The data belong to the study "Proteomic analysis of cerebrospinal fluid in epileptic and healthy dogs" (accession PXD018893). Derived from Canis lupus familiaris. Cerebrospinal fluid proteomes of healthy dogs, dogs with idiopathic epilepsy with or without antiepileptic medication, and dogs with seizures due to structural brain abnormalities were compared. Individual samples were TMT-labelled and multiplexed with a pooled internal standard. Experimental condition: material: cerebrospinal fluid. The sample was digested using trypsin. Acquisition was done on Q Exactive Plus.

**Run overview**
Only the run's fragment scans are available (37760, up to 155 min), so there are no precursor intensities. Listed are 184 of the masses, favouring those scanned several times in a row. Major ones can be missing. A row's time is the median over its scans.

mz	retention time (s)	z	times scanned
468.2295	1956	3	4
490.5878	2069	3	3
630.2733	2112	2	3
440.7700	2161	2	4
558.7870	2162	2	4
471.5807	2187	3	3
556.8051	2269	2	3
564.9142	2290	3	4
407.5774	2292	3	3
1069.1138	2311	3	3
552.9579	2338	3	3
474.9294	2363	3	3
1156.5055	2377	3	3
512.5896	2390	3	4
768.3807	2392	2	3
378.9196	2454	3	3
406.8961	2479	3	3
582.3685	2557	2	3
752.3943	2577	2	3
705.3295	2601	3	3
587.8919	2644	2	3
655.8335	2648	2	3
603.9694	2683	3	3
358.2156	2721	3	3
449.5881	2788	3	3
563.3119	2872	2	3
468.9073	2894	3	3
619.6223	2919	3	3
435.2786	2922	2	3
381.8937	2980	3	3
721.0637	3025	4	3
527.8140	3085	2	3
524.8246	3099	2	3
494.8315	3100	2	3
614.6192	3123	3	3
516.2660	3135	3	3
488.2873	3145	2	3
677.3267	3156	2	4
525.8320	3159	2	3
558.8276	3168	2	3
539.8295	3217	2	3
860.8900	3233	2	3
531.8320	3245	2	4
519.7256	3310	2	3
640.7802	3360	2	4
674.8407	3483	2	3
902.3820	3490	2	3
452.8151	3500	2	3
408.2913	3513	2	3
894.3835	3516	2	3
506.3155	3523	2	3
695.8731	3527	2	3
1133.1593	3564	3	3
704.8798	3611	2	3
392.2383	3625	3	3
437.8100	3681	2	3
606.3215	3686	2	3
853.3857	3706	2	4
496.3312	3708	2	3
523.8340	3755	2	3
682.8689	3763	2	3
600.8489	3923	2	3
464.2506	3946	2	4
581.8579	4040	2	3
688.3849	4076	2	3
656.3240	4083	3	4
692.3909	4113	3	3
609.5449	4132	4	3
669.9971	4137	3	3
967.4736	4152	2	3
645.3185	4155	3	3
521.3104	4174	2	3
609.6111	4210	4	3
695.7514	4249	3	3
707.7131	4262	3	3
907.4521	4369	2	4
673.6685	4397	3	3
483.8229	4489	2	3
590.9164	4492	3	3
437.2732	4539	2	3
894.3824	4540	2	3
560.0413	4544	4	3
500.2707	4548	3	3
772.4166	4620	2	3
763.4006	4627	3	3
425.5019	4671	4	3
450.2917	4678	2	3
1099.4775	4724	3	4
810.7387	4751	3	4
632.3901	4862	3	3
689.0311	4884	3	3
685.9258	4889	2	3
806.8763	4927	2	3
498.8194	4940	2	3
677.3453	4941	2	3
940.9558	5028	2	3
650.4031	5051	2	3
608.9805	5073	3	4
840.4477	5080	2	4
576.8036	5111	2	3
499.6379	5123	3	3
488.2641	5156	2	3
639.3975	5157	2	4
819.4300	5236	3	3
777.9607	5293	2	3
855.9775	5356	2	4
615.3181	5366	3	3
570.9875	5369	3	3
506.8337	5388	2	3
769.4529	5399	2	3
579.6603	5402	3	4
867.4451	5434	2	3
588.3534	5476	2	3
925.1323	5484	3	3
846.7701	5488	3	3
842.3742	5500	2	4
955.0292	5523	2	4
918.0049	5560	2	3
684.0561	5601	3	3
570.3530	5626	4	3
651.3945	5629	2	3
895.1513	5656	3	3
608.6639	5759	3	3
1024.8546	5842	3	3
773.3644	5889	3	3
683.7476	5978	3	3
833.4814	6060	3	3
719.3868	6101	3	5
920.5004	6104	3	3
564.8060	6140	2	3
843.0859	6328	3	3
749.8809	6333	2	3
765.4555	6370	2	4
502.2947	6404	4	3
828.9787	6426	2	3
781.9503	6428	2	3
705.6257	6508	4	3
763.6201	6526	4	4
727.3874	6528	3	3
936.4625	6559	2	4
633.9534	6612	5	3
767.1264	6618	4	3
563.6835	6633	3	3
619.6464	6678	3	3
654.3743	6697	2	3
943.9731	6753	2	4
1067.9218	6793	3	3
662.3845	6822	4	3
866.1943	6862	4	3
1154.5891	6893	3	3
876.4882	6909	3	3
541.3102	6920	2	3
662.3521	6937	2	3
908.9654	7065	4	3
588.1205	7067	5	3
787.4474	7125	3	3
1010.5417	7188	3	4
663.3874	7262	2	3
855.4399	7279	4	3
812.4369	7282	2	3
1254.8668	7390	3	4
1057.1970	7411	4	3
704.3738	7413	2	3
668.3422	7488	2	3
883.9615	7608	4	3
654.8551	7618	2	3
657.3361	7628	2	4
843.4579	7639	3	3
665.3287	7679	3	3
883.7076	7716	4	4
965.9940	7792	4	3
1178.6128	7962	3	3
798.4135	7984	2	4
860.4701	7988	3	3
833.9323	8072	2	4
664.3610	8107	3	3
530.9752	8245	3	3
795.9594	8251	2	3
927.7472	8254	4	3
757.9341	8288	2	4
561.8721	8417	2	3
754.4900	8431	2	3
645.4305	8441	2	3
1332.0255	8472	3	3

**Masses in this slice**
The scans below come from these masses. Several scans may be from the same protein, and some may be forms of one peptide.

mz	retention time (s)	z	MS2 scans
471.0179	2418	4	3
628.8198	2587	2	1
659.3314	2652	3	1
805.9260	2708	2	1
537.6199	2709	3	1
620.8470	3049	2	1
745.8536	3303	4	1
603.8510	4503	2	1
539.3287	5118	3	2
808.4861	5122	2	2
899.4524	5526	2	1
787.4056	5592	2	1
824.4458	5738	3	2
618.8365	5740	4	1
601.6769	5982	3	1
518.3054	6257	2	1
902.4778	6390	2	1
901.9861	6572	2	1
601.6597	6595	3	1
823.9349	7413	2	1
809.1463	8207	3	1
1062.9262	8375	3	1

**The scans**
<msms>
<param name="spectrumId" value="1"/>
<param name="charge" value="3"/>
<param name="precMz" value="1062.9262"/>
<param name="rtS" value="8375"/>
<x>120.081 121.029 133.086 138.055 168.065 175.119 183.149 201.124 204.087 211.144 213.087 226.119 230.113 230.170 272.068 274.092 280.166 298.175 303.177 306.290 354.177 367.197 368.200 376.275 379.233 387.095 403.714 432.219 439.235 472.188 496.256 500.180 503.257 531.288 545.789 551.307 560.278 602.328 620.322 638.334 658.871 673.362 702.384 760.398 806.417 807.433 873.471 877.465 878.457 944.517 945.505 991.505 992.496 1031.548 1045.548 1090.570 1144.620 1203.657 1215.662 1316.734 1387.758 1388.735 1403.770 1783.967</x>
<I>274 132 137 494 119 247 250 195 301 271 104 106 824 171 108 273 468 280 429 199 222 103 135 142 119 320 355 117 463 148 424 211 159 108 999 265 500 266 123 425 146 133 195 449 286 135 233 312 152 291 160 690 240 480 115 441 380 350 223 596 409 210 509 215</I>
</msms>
Putative peptide: (+229.16)-SSFSPAANVLLSPLSVATALSALSLGAEQR, 99%
Source protein: Serpin family F member 1 (SERPINF1, A0A8C0PWC9)
Peak labels: 120.081 immonium F, 175.119 y_1, 183.149 int PL-CO, 201.124 int LS, 211.144 int PL, 230.170 tag ion, 280.166 int LSP-H2O, 298.175 int LSP, 303.177 y_2, 354.177 int PAAN, 432.219 y_3, 503.257 y_4, 551.307 b_3, 560.278 y_5, 620.322 b_4-H2O, 638.334 b_4, 658.871 y_13 2+, 673.362 y_6, 760.398 y_7, 806.417 b_6, 873.471 y_8, 877.465 b_7, 944.517 y_9, 991.505 b_8, 1031.548 y_10, 1090.570 b_9, 1144.620 y_11, 1203.657 b_10, 1215.662 y_12, 1316.734 b_11, 1387.758 y_14, 1403.770 b_12, 1783.967 y_18

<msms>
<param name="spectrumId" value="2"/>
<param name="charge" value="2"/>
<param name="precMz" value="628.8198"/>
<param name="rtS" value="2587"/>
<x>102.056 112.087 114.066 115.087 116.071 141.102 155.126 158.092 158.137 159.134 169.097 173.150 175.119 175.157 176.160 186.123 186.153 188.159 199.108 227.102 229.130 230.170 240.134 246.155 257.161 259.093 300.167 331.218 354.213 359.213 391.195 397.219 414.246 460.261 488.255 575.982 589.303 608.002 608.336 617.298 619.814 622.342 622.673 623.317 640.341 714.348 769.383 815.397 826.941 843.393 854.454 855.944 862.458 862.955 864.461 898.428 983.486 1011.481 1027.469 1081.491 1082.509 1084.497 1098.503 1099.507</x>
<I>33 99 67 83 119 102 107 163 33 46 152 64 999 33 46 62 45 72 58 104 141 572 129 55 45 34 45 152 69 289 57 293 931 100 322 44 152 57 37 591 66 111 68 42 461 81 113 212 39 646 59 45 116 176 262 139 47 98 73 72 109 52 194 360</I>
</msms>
Putative peptide: (+229.16)-EEEPEPAAR, 99%
Source protein: G protein-coupled receptor 37 (GPR37, A0A8C0RKU2)
Peak labels: 102.056 immonium E, 112.087 immonium R-NH3, 141.102 int PA-CO, 158.092 y_1-NH3, 169.097 int PA, 175.119 y_1, 199.108 int EP-CO, 227.102 int EP, 229.130 y_2-NH3, 230.170 tag ion, 240.134 int PAA, 246.155 y_2, 259.093 int EE, 300.167 y_3-NH3, 331.218 a_1, 359.213 b_1, 397.219 y_4-NH3, 414.246 y_4, 460.261 a_2, 488.255 b_2, 589.303 a_3, 617.298 b_3, 619.814 prec-H2O 2+, 623.317 y_6-NH3, 640.341 y_6, 714.348 b_4, 769.383 y_7, 815.397 a_5, 843.393 b_5, 898.428 y_8, 983.486 a_7, 1011.481 b_7

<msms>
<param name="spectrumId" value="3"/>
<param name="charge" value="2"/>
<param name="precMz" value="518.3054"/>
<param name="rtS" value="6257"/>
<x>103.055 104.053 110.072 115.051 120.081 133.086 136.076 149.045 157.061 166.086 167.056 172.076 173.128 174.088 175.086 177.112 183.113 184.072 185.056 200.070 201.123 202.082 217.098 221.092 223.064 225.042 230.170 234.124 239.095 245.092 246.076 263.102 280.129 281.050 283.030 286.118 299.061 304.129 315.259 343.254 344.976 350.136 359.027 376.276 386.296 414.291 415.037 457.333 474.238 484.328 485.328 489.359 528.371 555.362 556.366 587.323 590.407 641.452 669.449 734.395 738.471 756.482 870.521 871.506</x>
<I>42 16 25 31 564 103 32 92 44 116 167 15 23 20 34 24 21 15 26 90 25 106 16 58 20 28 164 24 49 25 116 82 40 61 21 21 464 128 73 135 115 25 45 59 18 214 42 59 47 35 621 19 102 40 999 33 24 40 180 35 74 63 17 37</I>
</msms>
Putative peptide: (+229.16)-LAAAISNF, 99%
Source protein: Serpin family F member 1 (SERPINF1, A0A8C0PWC9)
Peak labels: 120.081 immonium F, 166.086 y_1, 173.128 int IS-CO, 174.088 int SN-CO, 183.113 int IS-H2O, 184.072 int SN-H2O, 201.123 int IS, 202.082 int SN, 230.170 tag ion, 263.102 y_2-NH3, 280.129 y_2, 315.259 a_1, 343.254 b_1, 350.136 y_3-NH3, 386.296 a_2, 414.291 b_2, 457.333 a_3, 485.328 b_3, 528.371 a_4, 556.366 b_4, 641.452 a_5, 669.449 b_5, 738.471 b_6-H2O, 756.482 b_6, 870.521 b_7

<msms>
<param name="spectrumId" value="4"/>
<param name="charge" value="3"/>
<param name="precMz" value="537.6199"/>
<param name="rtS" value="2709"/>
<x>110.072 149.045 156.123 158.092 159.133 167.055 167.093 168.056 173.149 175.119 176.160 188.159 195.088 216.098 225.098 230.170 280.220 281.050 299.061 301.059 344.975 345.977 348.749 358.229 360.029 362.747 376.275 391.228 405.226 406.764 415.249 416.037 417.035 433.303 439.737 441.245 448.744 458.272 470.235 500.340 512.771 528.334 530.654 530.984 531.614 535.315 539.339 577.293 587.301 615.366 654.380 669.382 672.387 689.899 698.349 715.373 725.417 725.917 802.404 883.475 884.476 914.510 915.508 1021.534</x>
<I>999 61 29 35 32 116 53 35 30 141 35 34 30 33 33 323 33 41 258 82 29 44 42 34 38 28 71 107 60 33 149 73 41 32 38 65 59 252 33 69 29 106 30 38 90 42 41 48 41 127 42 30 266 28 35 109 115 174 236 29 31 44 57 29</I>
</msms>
Putative peptide: (+229.16)-GAGISGHSQEPSVR, 99%
Source protein: G protein-coupled receptor 37 (GPR37, A0A8C0RKU2)
Peak labels: 110.072 immonium H, 158.092 y_1-NH3, 167.093 int GH-CO, 175.119 y_1, 195.088 int GH, 216.098 int SQ, 225.098 int HS, 230.170 tag ion, 358.229 b_2, 405.226 b_7 2+, 415.249 b_3, 439.737 b_8-H2O 2+, 441.245 y_4-NH3, 448.744 b_8 2+, 458.272 y_4, 470.235 y_8 2+, 500.340 a_4, 512.771 b_9 2+, 528.334 b_4, 531.614 prec-H2O 3+, 577.293 b_10 2+, 615.366 b_5, 654.380 b_6-H2O, 672.387 b_6, 698.349 y_6-NH3, 715.373 y_6, 802.404 y_7

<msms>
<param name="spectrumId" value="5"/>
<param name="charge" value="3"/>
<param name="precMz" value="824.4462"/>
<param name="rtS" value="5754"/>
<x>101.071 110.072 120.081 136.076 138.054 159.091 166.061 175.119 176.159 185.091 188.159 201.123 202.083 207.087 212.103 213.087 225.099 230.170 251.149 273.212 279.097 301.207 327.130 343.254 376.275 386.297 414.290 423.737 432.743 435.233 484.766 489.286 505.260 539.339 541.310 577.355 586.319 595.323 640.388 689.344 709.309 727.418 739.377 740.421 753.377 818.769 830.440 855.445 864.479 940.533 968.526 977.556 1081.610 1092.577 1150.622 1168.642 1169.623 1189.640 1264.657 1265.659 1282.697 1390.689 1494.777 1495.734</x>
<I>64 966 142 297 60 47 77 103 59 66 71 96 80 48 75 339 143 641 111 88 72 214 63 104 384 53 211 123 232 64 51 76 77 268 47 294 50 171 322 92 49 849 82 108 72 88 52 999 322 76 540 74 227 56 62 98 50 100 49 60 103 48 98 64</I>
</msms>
Putative peptide: (+229.16)-ALYYDLISNPDIHSTYK(+229.16), 99%
Source protein: Serpin family F member 1 (SERPINF1, A0A8C0PWC9)
Peak labels: 110.072 immonium H, 136.076 immonium Y, 185.091 int PD-CO, 201.123 int IS, 202.083 int SN, 207.087 int HS-H2O, 212.103 int NP, 213.087 int PD, 225.099 int HS, 230.170 tag ion, 251.149 int IH, 273.212 a_1, 279.097 int YD, 301.207 b_1, 327.130 int NPD, 376.275 y_1, 386.297 a_2, 414.290 b_2, 423.737 y_5-H2O 2+, 432.743 y_5 2+, 489.286 y_6 2+, 539.339 y_2, 577.355 b_3, 586.319 y_8-H2O 2+, 595.323 y_8 2+, 640.388 y_3, 727.418 y_4, 740.421 b_4, 818.769 prec-NH3 3+, 855.445 b_5, 864.479 y_5, 940.533 a_6, 968.526 b_6, 977.556 y_6, 1081.610 b_7, 1092.577 y_7, 1150.622 b_8-H2O, 1168.642 b_8, 1189.640 y_8, 1265.659 b_9-NH3, 1282.697 b_9, 1494.777 b_11

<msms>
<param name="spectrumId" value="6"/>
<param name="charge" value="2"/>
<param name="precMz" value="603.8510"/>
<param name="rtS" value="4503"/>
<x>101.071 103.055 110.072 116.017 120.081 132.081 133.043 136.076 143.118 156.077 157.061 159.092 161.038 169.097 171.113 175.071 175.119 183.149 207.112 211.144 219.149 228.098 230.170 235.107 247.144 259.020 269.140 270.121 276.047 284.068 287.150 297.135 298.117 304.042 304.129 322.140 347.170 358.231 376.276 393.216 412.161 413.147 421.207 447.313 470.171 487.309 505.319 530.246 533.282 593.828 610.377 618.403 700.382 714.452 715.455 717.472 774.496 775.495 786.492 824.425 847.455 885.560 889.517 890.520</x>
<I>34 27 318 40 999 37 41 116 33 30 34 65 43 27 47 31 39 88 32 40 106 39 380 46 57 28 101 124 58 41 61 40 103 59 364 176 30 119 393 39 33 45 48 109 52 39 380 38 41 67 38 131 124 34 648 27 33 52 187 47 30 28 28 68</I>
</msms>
Putative peptide: SSFVAPLEK(+229.16), 99%
Source protein: Serpin family F member 1 (SERPINF1, A0A8C0PWC9)
Peak labels: 120.081 immonium F, 143.118 int VA-CO, 157.061 b_2-H2O, 169.097 int AP, 171.113 int VA, 175.071 b_2, 183.149 int PL-CO, 207.112 int SF-CO, 211.144 int PL, 219.149 int FV-CO, 230.170 tag ion, 235.107 int SF, 247.144 int FV, 304.129 b_3-H2O, 322.140 b_3, 358.231 y_4 2+, 376.276 y_1, 393.216 a_4, 421.207 b_4, 487.309 y_2-H2O, 505.319 y_2, 618.403 y_3, 715.455 y_4, 786.492 y_5, 885.560 y_6

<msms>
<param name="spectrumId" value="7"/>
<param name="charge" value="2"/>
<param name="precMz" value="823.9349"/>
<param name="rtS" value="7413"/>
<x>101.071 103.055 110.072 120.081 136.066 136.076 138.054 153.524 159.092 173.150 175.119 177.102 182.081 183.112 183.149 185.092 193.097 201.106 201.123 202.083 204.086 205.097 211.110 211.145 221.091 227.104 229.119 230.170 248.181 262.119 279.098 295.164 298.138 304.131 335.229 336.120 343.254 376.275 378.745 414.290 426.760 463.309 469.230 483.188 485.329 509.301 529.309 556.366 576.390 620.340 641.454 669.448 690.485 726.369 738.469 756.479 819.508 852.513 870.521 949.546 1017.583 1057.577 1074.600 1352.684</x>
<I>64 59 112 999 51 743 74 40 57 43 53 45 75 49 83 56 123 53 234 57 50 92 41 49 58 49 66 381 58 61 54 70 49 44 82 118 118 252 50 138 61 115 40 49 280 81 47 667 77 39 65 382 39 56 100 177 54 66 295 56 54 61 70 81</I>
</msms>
Against scan 3, the neutral mass is about 611.26 Da heavier. Recurring here: that scan's b_1, b_2, b_3, b_4, b_5, b_6 and b_7.
Putative peptide: (+229.16)-LAAAISNFGYDLY, 99%
Source protein: Serpin family F member 1 (SERPINF1, A0A8C0PWC9)
Peak labels: 120.081 immonium F, 136.076 immonium Y, 177.102 int FG-CO, 182.081 y_1, 183.112 int IS-H2O, 193.097 int GY-CO, 201.123 int IS, 202.083 int SN, 205.097 int FG, 221.091 int GY, 229.119 int DL, 230.170 tag ion, 262.119 int NF, 279.098 int YD, 295.164 y_2, 336.120 int GYD, 343.254 b_1, 414.290 b_2, 483.188 int FGYD, 485.329 b_3, 556.366 b_4, 641.454 a_5, 669.448 b_5, 738.469 b_6-H2O, 756.479 b_6, 852.513 b_7-H2O, 870.521 b_7, 1017.583 b_8, 1057.577 b_9-NH3, 1074.600 b_9, 1352.684 b_11

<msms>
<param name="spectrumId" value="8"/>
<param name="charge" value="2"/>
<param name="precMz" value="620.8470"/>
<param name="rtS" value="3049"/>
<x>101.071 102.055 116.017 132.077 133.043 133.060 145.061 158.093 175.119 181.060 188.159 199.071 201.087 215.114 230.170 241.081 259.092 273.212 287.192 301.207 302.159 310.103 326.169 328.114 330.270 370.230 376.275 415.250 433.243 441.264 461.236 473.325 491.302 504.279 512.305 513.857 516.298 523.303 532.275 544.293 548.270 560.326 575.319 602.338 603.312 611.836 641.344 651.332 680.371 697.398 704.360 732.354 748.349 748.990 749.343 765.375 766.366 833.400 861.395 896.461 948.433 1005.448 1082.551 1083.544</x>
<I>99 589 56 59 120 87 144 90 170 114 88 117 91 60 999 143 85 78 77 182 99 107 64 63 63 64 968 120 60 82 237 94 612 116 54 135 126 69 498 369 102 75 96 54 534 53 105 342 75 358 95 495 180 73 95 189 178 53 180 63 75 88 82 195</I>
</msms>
Putative peptide: (+229.16)-GQEPPGTLGR, 90%
Source protein: G protein-coupled receptor 37 (GPR37, A0A8C0RKU2)
Peak labels: 101.071 immonium Q, 102.055 immonium E, 158.093 y_1-NH3, 175.119 y_1, 215.114 y_2-NH3, 230.170 tag ion, 287.192 b_1, 415.250 b_2, 516.298 a_3, 544.293 b_3, 611.836 prec-H2O 2+, 641.344 b_4, 680.371 y_7-NH3, 697.398 y_7, 896.461 b_7

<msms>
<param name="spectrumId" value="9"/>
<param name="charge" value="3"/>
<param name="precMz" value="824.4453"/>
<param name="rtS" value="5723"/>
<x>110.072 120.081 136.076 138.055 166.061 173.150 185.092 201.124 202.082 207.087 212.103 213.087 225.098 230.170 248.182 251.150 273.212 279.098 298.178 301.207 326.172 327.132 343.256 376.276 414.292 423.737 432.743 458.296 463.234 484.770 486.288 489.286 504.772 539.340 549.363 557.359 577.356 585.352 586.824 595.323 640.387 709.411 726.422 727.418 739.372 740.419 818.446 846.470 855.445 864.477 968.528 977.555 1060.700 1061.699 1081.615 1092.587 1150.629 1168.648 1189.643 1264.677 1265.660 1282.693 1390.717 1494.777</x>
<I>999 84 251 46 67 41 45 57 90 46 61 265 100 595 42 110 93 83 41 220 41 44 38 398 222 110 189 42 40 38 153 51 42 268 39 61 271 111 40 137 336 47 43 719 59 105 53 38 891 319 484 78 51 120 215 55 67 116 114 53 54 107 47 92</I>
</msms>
Same precursor as scan 5. Shared peaks include scan 5's y_4, y_5, y_5 2+, y_6, y_6 2+, y_7, y_8 and y_8 2+.
Putative peptide: (+229.16)-ALYYDLISNPDIHSTYK(+229.16), 99%
Source protein: Serpin family F member 1 (SERPINF1, A0A8C0PWC9)
Peak labels: 110.072 immonium H, 136.076 immonium Y, 185.092 int PD-CO, 201.124 int IS, 202.082 int SN, 207.087 int HS-H2O, 212.103 int NP, 213.087 int PD, 225.098 int HS, 230.170 tag ion, 251.150 int IH, 273.212 a_1, 279.098 int YD, 301.207 b_1, 326.172 int PDI, 327.132 int YY, 376.276 y_1, 414.292 b_2, 423.737 y_5-H2O 2+, 432.743 y_5 2+, 463.234 int PDIH, 489.286 y_6 2+, 539.340 y_2, 549.363 a_3, 577.356 b_3, 595.323 y_8 2+, 640.387 y_3, 709.411 y_4-H2O, 727.418 y_4, 740.419 b_4, 818.446 prec-H2O 3+, 846.470 y_5-H2O, 855.445 b_5, 864.477 y_5, 968.528 b_6, 977.555 y_6, 1081.615 b_7, 1092.587 y_7, 1150.629 b_8-H2O, 1168.648 b_8, 1189.643 y_8, 1264.677 b_9-H2O, 1265.660 b_9-NH3, 1282.693 b_9, 1390.717 y_10, 1494.777 b_11

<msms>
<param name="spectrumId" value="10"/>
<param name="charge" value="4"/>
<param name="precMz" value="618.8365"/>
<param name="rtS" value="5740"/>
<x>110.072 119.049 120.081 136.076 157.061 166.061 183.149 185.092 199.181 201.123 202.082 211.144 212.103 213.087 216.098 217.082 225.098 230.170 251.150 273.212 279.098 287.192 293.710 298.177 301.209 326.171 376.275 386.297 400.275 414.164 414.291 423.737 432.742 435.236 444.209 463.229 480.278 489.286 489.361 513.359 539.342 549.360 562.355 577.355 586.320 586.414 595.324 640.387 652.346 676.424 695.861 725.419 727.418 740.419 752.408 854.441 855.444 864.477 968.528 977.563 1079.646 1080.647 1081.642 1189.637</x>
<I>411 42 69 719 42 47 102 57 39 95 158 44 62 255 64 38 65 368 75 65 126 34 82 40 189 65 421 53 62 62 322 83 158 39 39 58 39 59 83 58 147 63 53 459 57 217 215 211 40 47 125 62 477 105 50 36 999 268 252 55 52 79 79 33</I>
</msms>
Putative peptide: (+229.16)-ALYYDLISNPDIHSTYK(+229.16) with an M+1 precursor, 99%
Source protein: Serpin family F member 1 (SERPINF1, A0A8C0PWC9)
Peak labels: 110.072 immonium H, 136.076 immonium Y, 185.092 int PD-CO, 201.123 int IS, 202.082 int SN, 212.103 int NP, 213.087 int PD, 225.098 int HS, 230.170 tag ion, 251.150 int IH, 273.212 a_1, 279.098 int YD, 301.209 b_1, 326.171 int PDI, 376.275 y_1, 386.297 a_2, 414.164 int SNPD, 414.291 b_2, 423.737 y_5-H2O 2+, 432.742 y_5 2+, 435.236 y_9 3+, 463.229 int PDIH, 480.278 y_6-H2O 2+, 489.286 y_6 2+, 539.342 y_2, 549.360 a_3, 577.355 b_3, 586.320 y_8-H2O 2+, 595.324 y_8 2+, 640.387 y_3, 652.346 y_9 2+, 695.861 y_10 2+, 727.418 y_4, 740.419 b_4, 752.408 y_11 2+, 855.444 b_5, 864.477 y_5, 968.528 b_6, 977.563 y_6, 1189.637 y_8

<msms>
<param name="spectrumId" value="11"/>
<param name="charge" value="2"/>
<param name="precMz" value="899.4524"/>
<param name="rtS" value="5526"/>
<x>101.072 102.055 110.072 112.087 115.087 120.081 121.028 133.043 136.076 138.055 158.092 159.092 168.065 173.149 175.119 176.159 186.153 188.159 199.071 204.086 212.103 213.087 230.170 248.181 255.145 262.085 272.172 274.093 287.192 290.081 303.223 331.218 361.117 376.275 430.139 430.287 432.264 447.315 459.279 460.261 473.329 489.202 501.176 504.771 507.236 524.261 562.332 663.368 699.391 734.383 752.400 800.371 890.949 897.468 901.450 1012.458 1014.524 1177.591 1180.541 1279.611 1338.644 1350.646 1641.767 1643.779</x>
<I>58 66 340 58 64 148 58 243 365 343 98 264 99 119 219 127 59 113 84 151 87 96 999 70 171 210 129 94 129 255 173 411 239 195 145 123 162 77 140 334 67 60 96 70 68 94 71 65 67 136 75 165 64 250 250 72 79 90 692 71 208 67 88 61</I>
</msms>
Putative peptide: (+229.16)-TEPAASDLYYWPR, 99%
Source protein: G protein-coupled receptor 37 (GPR37, A0A8C0RKU2)
Peak labels: 102.055 immonium E, 112.087 immonium R-NH3, 136.076 immonium Y, 158.092 y_1-NH3, 159.092 immonium W, 175.119 y_1, 230.170 tag ion, 255.145 y_2-NH3, 272.172 y_2, 303.223 a_1, 331.218 b_1, 432.264 a_2, 460.261 b_2, 699.391 b_5, 890.949 prec-NH3 2+, 897.468 y_6, 901.450 b_7, 1014.524 b_8, 1177.591 b_9, 1338.644 y_11

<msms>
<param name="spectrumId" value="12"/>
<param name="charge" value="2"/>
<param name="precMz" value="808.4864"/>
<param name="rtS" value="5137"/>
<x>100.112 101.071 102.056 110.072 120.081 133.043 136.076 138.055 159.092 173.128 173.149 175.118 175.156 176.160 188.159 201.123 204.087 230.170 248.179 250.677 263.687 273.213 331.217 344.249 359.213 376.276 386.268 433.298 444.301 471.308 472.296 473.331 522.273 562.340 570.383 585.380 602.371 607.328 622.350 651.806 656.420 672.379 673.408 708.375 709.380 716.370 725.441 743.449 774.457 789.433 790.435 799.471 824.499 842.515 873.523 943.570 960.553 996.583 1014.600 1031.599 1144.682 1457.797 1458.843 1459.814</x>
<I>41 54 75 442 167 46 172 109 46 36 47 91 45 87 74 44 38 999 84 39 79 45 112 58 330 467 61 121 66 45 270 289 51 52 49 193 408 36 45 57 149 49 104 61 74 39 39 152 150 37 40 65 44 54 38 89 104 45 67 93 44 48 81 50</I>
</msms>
Putative peptide: (+229.16)-ELLASVTAPEK(+229.16), 99%
Source protein: Serpin family F member 1 (SERPINF1, A0A8C0PWC9)
Peak labels: 102.056 immonium E, 173.128 int VT-CO, 201.123 int VT, 230.170 tag ion, 331.217 a_1, 359.213 b_1, 376.276 y_1, 444.301 a_2, 472.296 b_2, 585.380 b_3, 602.371 y_3, 656.420 b_4, 673.408 y_4, 725.441 b_5-H2O, 743.449 b_5, 774.457 y_5, 824.499 b_6-H2O, 842.515 b_6, 873.523 y_6, 943.570 b_7, 960.553 y_7, 996.583 b_8-H2O, 1014.600 b_8, 1031.599 y_8, 1144.682 y_9

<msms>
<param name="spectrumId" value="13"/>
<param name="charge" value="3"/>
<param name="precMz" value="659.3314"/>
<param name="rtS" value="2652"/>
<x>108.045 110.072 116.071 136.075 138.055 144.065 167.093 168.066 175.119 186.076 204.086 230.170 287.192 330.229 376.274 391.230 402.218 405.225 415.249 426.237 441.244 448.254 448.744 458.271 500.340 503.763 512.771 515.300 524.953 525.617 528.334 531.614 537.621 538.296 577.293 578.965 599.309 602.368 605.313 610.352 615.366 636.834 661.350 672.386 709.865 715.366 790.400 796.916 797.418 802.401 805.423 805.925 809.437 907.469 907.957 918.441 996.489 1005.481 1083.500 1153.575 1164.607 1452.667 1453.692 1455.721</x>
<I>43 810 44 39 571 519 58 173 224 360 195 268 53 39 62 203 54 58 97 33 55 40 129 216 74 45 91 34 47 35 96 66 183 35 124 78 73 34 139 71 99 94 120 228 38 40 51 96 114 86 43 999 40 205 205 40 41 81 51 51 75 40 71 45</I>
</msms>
Putative peptide: (+229.16)-GAGISGHSQEPSVR plus O-linked sugar of composition HexNAc1Hex1 (+365.132 Da), site not determined, 90%
Source protein: G protein-coupled receptor 37 (GPR37, A0A8C0RKU2)
Peak labels: 110.072 immonium H, 138.055 HexNAc fragment, 144.065 HexNAc fragment, 168.066 HexNAc-2H2O, 175.119 y_1, 186.076 HexNAc-H2O, 204.086 HexNAc, 230.170 tag ion, 287.192 b_1, 330.229 a_2, 405.225 b_7 2+, 415.249 b_3, 441.244 y_4-NH3, 448.744 b_8 2+, 458.271 y_4, 500.340 a_4, 503.763 b_9-H2O 2+, 512.771 b_9 2+, 528.334 b_4, 537.621 Y0 3+, 577.293 b_10 2+, 605.313 Y1 3+, 615.366 b_5, 672.386 b_6, 709.865 b_13-H2O 2+, 715.366 y_6, 802.401 y_7, 805.925 Y0 2+, 809.437 b_7, 907.469 Y1 2+, 996.489 y_9, 1083.500 y_10, 1153.575 b_10

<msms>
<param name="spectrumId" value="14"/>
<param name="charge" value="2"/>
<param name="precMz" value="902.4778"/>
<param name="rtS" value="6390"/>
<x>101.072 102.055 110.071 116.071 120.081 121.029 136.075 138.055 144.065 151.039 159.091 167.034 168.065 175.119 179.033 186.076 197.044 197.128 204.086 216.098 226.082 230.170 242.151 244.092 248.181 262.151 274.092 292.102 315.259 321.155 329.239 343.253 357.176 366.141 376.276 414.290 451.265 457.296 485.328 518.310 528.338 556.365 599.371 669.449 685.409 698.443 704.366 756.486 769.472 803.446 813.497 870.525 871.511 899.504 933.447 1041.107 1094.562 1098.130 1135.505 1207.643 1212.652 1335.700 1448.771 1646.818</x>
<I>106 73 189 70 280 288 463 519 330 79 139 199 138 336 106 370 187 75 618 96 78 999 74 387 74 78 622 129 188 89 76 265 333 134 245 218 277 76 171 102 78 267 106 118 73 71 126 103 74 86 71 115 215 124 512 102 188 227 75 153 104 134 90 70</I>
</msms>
Against scan 7, the neutral mass is about 157.09 Da heavier. The peaks in common include that scan's b_1, b_2, b_3, b_4, b_5 and b_6.
Putative peptide: (+229.16)-LAAAISN(+0.98)FGYDLYR, 99%
Source protein: Serpin family F member 1 (SERPINF1, A0A8C0PWC9)
Peak labels: 120.081 immonium F, 136.075 immonium Y, 175.119 y_1, 230.170 tag ion, 315.259 a_1, 321.155 y_2-NH3, 343.253 b_1, 414.290 b_2, 451.265 y_3, 485.328 b_3, 556.365 b_4, 669.449 b_5, 756.486 b_6, 871.511 b_7, 933.447 y_7, 1135.505 y_9, 1448.771 b_12-H2O

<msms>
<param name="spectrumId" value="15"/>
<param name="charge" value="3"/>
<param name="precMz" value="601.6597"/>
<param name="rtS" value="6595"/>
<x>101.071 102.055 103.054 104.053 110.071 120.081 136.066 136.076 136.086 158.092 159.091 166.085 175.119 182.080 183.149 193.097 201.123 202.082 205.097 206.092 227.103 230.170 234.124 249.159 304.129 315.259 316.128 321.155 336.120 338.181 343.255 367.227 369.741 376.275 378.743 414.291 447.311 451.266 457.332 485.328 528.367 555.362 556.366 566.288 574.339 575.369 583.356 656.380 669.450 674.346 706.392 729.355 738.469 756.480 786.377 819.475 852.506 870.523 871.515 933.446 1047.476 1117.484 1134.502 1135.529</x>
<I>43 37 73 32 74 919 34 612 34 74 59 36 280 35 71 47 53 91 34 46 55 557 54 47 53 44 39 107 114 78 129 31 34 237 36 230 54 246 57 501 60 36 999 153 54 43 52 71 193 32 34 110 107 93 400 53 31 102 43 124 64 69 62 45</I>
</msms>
Compared with scan 14, the neutral mass is about 0.98 Da lighter. Shared peaks include that scan's b_2, b_3, b_4, b_5, b_6, y_1, y_3 and y_7. Shifted by that mass: scan 14's b_7 to 870.523.
Putative peptide: (+229.16)-LAAAISNFGYDLYR, 99%
Source protein: Serpin family F member 1 (SERPINF1, A0A8C0PWC9)
Peak labels: 120.081 immonium F, 136.076 immonium Y, 158.092 y_1-NH3, 175.119 y_1, 201.123 int IS, 202.082 int SN, 205.097 int FG, 230.170 tag ion, 315.259 a_1, 321.155 y_2-NH3, 336.120 int GYD, 338.181 y_2, 343.255 b_1, 414.291 b_2, 451.266 y_3, 457.332 a_3, 485.328 b_3, 528.367 a_4, 556.366 b_4, 566.288 y_4, 669.450 b_5, 729.355 y_5, 738.469 b_6-H2O, 756.480 b_6, 786.377 y_6, 852.506 b_7-H2O, 870.523 b_7, 933.446 y_7, 1117.484 y_9-NH3

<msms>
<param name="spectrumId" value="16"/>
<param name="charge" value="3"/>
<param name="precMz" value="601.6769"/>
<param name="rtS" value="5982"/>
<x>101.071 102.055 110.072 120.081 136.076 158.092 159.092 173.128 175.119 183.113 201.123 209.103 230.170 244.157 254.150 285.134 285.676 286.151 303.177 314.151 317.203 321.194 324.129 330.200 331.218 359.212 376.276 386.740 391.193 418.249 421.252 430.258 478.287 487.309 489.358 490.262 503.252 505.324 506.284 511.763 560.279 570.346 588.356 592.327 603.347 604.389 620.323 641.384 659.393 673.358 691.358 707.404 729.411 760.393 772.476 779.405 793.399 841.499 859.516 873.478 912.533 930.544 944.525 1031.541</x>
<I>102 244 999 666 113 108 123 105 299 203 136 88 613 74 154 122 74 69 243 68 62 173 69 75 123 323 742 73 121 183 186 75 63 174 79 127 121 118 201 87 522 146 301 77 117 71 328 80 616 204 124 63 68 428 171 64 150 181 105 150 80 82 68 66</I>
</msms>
Against scan 1, the neutral mass is about 1383.75 Da lighter. Recurring here: scan 1's y_2, y_4, y_5, y_6, y_7, y_8, y_9 and y_10.
Putative peptide: (+229.16)-SVATALSALSLGAEQR, 99%
Source protein: Serpin family F member 1 (SERPINF1, A0A8C0PWC9)
Peak labels: 101.071 immonium Q, 102.055 immonium E, 158.092 y_1-NH3, 175.119 y_1, 230.170 tag ion, 286.151 y_2-NH3, 303.177 y_2, 317.203 b_1, 487.309 b_3, 503.252 y_4, 560.279 y_5, 570.346 b_4-H2O, 588.356 b_4, 641.384 b_5-H2O, 659.393 b_5, 673.358 y_6, 760.393 y_7, 772.476 b_6, 841.499 b_7-H2O, 859.516 b_7, 873.478 y_8, 912.533 b_8-H2O, 930.544 b_8, 944.525 y_9, 1031.541 y_10

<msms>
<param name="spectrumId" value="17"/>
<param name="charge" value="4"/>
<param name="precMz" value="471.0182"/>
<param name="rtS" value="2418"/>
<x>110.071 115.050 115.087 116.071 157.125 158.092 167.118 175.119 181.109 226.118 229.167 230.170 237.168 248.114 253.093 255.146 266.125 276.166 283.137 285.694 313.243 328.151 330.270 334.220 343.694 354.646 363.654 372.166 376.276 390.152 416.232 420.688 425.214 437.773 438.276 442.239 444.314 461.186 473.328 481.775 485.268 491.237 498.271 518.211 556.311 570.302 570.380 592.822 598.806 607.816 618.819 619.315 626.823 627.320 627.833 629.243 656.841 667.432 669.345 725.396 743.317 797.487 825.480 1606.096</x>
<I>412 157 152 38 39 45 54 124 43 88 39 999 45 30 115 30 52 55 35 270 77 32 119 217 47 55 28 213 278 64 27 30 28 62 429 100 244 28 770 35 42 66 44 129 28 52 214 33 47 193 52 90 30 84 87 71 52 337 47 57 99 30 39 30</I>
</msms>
Putative peptide: GGK(+229.16)PQGAHHDPPPK(+229.16), 99%
Source protein: G protein-coupled receptor 37 (GPR37, A0A8C0RKU2)
Peak labels: 110.071 immonium H, 115.050 b_2, 226.118 int PQ, 230.170 tag ion, 237.168 y_2 2+, 253.093 int HD, 266.125 int GAH, 283.137 int PQG, 285.694 y_3 2+, 334.220 y_4 2+, 376.276 y_1, 390.152 int HHD, 444.314 a_3, 461.186 int AHHD, 473.328 y_2, 481.775 b_8 2+, 491.237 int PQGAH, 570.380 y_3, 592.822 y_9 2+, 598.806 b_10-H2O 2+, 607.816 b_10 2+, 667.432 y_4, 797.487 a_7, 825.480 b_7

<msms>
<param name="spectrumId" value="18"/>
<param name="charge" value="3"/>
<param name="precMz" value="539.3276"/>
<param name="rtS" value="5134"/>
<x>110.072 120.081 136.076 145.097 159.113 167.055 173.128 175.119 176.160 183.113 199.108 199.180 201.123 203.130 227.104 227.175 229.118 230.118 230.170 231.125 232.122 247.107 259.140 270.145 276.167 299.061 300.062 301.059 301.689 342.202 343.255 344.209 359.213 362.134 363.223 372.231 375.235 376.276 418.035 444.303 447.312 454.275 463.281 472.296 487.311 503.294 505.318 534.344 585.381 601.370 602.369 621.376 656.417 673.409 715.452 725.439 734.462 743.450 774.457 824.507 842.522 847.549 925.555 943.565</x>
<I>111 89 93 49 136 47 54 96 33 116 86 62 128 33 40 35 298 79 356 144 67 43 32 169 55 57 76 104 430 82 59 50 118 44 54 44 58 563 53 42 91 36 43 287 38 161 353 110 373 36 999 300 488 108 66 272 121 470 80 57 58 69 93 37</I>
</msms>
The same neutral mass as scan 12, in a different charge state and at about the same time. Recurring here: scan 12's b_4, b_5, b_6, b_7, y_1, y_3, y_4 and y_5.
Putative peptide: (+229.16)-ELLASVTAPEK(+229.16), 99%
Source protein: Serpin family F member 1 (SERPINF1, A0A8C0PWC9)
Peak labels: 173.128 int VT-CO, 183.113 int VT-H2O, 199.108 int PE-CO, 199.180 int LL-CO, 201.123 int VT, 227.104 int PE, 227.175 int LL, 230.170 tag ion, 270.145 int TAP, 301.689 y_3 2+, 359.213 b_1, 376.276 y_1, 444.303 a_2, 472.296 b_2, 487.311 y_2-H2O, 505.318 y_2, 585.381 b_3, 602.369 y_3, 656.417 b_4, 673.409 y_4, 715.452 a_5, 725.439 b_5-H2O, 743.450 b_5, 774.457 y_5, 824.507 b_6-H2O, 842.522 b_6, 925.555 b_7-H2O, 943.565 b_7

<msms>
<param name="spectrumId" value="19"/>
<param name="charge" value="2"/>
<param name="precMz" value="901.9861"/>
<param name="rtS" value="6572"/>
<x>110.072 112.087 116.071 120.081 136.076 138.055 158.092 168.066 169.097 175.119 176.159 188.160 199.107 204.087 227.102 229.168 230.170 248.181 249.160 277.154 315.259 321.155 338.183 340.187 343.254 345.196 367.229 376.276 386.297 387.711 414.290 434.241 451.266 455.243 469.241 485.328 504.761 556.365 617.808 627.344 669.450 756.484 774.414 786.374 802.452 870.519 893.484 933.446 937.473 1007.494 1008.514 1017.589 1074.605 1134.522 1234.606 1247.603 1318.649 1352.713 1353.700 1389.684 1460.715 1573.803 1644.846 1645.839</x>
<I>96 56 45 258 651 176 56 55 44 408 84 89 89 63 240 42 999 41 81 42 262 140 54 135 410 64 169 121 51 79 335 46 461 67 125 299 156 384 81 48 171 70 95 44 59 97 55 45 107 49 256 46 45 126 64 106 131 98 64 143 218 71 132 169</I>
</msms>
The same neutral mass as scan 15, at another charge and at about the same time. Shared peaks include scan 15's b_5, b_6, b_7, y_1, y_2, y_3, y_6 and y_7.
Putative peptide: (+229.16)-LAAAISNFGYDLYR, 99%
Source protein: Serpin family F member 1 (SERPINF1, A0A8C0PWC9)
Peak labels: 112.087 immonium R-NH3, 120.081 immonium F, 136.076 immonium Y, 158.092 y_1-NH3, 175.119 y_1, 230.170 tag ion, 249.160 int LY-CO, 277.154 int LY, 315.259 a_1, 321.155 y_2-NH3, 338.183 y_2, 343.254 b_1, 386.297 a_2, 414.290 b_2, 434.241 y_3-NH3, 451.266 y_3, 485.328 b_3, 556.365 b_4, 669.450 b_5, 756.484 b_6, 786.374 y_6, 870.519 b_7, 933.446 y_7, 1017.589 b_8, 1074.605 b_9, 1134.522 y_9, 1247.603 y_10, 1318.649 y_11, 1352.713 b_11, 1389.684 y_12, 1460.715 y_13

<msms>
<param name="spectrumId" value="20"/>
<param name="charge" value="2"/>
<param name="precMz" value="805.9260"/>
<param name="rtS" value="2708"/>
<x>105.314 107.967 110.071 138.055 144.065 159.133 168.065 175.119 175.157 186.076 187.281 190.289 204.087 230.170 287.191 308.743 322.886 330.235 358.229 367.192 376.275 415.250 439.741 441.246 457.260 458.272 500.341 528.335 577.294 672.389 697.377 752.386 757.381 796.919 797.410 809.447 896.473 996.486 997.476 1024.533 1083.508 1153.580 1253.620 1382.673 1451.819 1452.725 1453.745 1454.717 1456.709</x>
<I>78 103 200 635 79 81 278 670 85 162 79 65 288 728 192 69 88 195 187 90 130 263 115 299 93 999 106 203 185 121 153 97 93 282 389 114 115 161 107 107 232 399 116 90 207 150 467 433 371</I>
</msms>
The same neutral mass as scan 4, at another charge and at about the same time. Recurring here: that scan's b_2, b_3, b_4, b_6, b_10 2+, y_1 and y_4.
Putative peptide: (+229.16)-GAGISGHSQEPSVR, 99%
Source protein: G protein-coupled receptor 37 (GPR37, A0A8C0RKU2)
Peak labels: 110.071 immonium H, 175.119 y_1, 230.170 tag ion, 287.191 b_1, 330.235 a_2, 358.229 b_2, 415.250 b_3, 439.741 b_8-H2O 2+, 441.246 y_4-NH3, 458.272 y_4, 500.341 a_4, 528.335 b_4, 577.294 b_10 2+, 672.389 b_6, 796.919 prec-H2O 2+, 797.410 prec-NH3 2+, 809.447 b_7, 896.473 b_8, 996.486 y_9, 1024.533 b_9, 1083.508 y_10, 1153.580 b_10, 1253.620 y_12

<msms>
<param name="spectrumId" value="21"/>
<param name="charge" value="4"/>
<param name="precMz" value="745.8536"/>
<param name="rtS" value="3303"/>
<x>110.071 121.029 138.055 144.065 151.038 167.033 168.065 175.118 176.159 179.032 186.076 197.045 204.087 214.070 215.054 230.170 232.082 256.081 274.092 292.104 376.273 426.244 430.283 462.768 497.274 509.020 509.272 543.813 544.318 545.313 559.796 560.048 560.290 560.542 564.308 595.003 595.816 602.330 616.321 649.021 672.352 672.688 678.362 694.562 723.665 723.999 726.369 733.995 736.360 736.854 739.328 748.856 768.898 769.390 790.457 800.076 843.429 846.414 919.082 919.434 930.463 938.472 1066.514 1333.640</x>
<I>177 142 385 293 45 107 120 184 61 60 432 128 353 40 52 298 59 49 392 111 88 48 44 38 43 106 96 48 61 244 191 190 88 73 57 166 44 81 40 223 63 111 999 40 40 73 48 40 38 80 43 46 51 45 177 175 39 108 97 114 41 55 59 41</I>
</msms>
Putative peptide: (+229.16)-TVDGPSGHEGRTIAPPGR + O-linked sugar of composition HexNAc1Hex1NeuAc2 (+947.323 Da) (site open), 90%
Source protein: G protein-coupled receptor 37 (GPR37, A0A8C0RKU2)
Peak labels: 110.071 immonium H, 138.055 HexNAc fragment, 144.065 HexNAc fragment, 168.065 HexNAc-2H2O, 175.118 y_1, 186.076 HexNAc-H2O, 204.087 HexNAc, 230.170 tag ion, 274.092 NeuAc-H2O, 292.104 NeuAc, 426.244 y_4, 430.283 b_2, 462.768 y_9 2+, 497.274 y_5, 509.020 Y0 4+, 509.272 Y0 4+ iso1, 545.313 b_3, 559.796 Y1 4+, 560.048 Y1 4+ iso1, 595.816 y_11 2+, 602.330 b_4, 678.362 Y0 3+, 736.360 y_15-NH3 2+, 768.898 b_13 2+, 843.429 b_7

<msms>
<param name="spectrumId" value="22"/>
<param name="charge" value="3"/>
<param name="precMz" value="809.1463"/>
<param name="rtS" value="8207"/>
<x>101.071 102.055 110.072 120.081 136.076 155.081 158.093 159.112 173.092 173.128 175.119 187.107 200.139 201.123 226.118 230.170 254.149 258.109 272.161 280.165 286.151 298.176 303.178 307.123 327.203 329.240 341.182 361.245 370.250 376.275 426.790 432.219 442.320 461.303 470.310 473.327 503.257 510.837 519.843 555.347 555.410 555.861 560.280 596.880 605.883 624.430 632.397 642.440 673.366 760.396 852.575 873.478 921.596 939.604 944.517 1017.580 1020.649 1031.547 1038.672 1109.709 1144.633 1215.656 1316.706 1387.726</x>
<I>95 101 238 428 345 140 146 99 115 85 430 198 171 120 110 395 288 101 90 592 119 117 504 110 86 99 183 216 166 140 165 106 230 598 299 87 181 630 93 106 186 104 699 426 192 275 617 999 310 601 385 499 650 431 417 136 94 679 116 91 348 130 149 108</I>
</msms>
Against scan 16, this peptide measures about 622.41 Da heavier. The peaks in common include scan 16's y_2, y_4, y_5, y_6, y_7, y_8, y_9 and y_10. Moved by the same mass: that scan's b_1 to 939.604 (b_7 here), b_3 to 1109.709 (b_9 here).
Putative peptide: (+229.16)-VLLSPLSVATALSALSLGAEQR, 99%
Source protein: Serpin family F member 1 (SERPINF1, A0A8C0PWC9)
Peak labels: 101.071 immonium Q, 102.055 immonium E, 155.081 int AT-H2O, 158.093 y_1-NH3, 159.112 int SV-CO, 173.092 int AT, 173.128 int LS-CO, 175.119 y_1, 187.107 int SV, 201.123 int LS, 230.170 tag ion, 254.149 int VAT-H2O, 258.109 int EQ, 272.161 int VAT, 280.165 int LSP-H2O, 286.151 y_2-NH3, 298.176 int LSP, 303.178 y_2, 329.240 b_1, 432.219 y_3, 442.320 b_2, 503.257 y_4, 555.410 b_3, 560.280 y_5, 624.430 b_4-H2O, 642.440 b_4, 673.366 y_6, 760.396 y_7, 852.575 b_6, 873.478 y_8, 921.596 b_7-H2O, 939.604 b_7, 944.517 y_9, 1031.547 y_10, 1038.672 b_8, 1109.709 b_9, 1144.633 y_11, 1316.706 y_13

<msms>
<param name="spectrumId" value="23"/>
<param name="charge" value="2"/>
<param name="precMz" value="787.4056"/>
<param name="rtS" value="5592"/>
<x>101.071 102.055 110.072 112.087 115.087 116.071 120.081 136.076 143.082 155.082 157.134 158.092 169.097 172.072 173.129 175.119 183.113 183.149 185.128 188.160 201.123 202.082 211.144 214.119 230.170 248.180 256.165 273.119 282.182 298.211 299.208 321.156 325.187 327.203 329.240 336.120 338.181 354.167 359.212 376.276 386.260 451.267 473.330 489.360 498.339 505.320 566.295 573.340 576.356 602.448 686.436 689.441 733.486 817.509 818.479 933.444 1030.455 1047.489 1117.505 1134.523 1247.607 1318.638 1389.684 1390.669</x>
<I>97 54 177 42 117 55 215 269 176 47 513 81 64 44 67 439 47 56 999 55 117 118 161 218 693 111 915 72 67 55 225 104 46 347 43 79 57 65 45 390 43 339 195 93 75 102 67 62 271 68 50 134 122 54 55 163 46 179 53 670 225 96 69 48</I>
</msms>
Compared with scan 15, this peptide measures about 229.16 Da lighter. Shared peaks include scan 15's y_1, y_2, y_3, y_4 and y_7. Moved by the same mass: that scan's b_2 to 185.128, b_3 to 256.165, b_4 to 327.203.
Putative peptide: LAAAISNFGYDLYR, 99%
Source protein: Serpin family F member 1 (SERPINF1, A0A8C0PWC9)
Peak labels: 112.087 immonium R-NH3, 115.087 int AA-CO, 120.081 immonium F, 136.076 immonium Y, 143.082 int AA, 157.134 a_2, 158.092 y_1-NH3, 173.129 int IS-CO, 175.119 y_1, 183.113 int IS-H2O, 185.128 b_2, 201.123 int IS, 202.082 int SN, 214.119 int AAA, 256.165 b_3, 299.208 a_4, 321.156 y_2-NH3, 327.203 b_4, 336.120 int GYD, 338.181 y_2, 451.267 y_3, 566.295 y_4, 933.444 y_7, 1030.455 y_8-NH3, 1047.489 y_8, 1117.505 y_9-NH3, 1134.523 y_9, 1247.607 y_10, 1318.638 y_11, 1389.684 y_12

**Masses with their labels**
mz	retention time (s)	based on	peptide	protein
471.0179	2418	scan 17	GGK(+229.16)PQGAHHDPPPK(+229.16)	GPR37
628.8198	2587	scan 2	(+229.16)-EEEPEPAAR	GPR37
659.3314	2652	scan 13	(+229.16)-GAGISGHSQEPSVR, carrying O-linked sugar of composition HexNAc1Hex1 (+365.132 Da) at an undetermined site	GPR37
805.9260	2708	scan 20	(+229.16)-GAGISGHSQEPSVR	GPR37
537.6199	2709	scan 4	(+229.16)-GAGISGHSQEPSVR	GPR37
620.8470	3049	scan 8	(+229.16)-GQEPPGTLGR	GPR37
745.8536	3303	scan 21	(+229.16)-TVDGPSGHEGRTIAPPGR with O-linked sugar of composition HexNAc1Hex1NeuAc2 (+947.323 Da); the site is not settled	GPR37
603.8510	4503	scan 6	SSFVAPLEK(+229.16)	SERPINF1
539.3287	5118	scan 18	(+229.16)-ELLASVTAPEK(+229.16)	SERPINF1
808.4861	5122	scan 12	(+229.16)-ELLASVTAPEK(+229.16)	SERPINF1
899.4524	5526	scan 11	(+229.16)-TEPAASDLYYWPR	GPR37
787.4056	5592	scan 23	LAAAISNFGYDLYR	SERPINF1
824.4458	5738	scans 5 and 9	(+229.16)-ALYYDLISNPDIHSTYK(+229.16)	SERPINF1
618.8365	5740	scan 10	(+229.16)-ALYYDLISNPDIHSTYK(+229.16) with an M+1 precursor	SERPINF1
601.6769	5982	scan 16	(+229.16)-SVATALSALSLGAEQR	SERPINF1
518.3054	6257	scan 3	(+229.16)-LAAAISNF	SERPINF1
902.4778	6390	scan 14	(+229.16)-LAAAISN(+0.98)FGYDLYR	SERPINF1
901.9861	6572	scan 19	(+229.16)-LAAAISNFGYDLYR	SERPINF1
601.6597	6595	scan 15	(+229.16)-LAAAISNFGYDLYR	SERPINF1
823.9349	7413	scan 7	(+229.16)-LAAAISNFGYDLY	SERPINF1
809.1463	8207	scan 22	(+229.16)-VLLSPLSVATALSALSLGAEQR	SERPINF1
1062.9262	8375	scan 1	(+229.16)-SSFSPAANVLLSPLSVATALSALSLGAEQR	SERPINF1

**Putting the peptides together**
- Scans 1, 3, 5, 6, 7, 9, 10, 12, 14, 15, 16, 18, 19, 22 and 23: 9 peptides of Serpin family F member 1 (SERPINF1, A0A8C0PWC9). These scans cover residues 54-67, 70-99, 107-134 and 152-160 of its 418 residues.
- Scans 2, 4, 8, 11, 13, 17, 20 and 21: 6 peptides of G protein-coupled receptor 37 (GPR37, A0A8C0RKU2). These scans cover residues 73-81, 127-136, 158-184 and 186-217 of its 613 residues.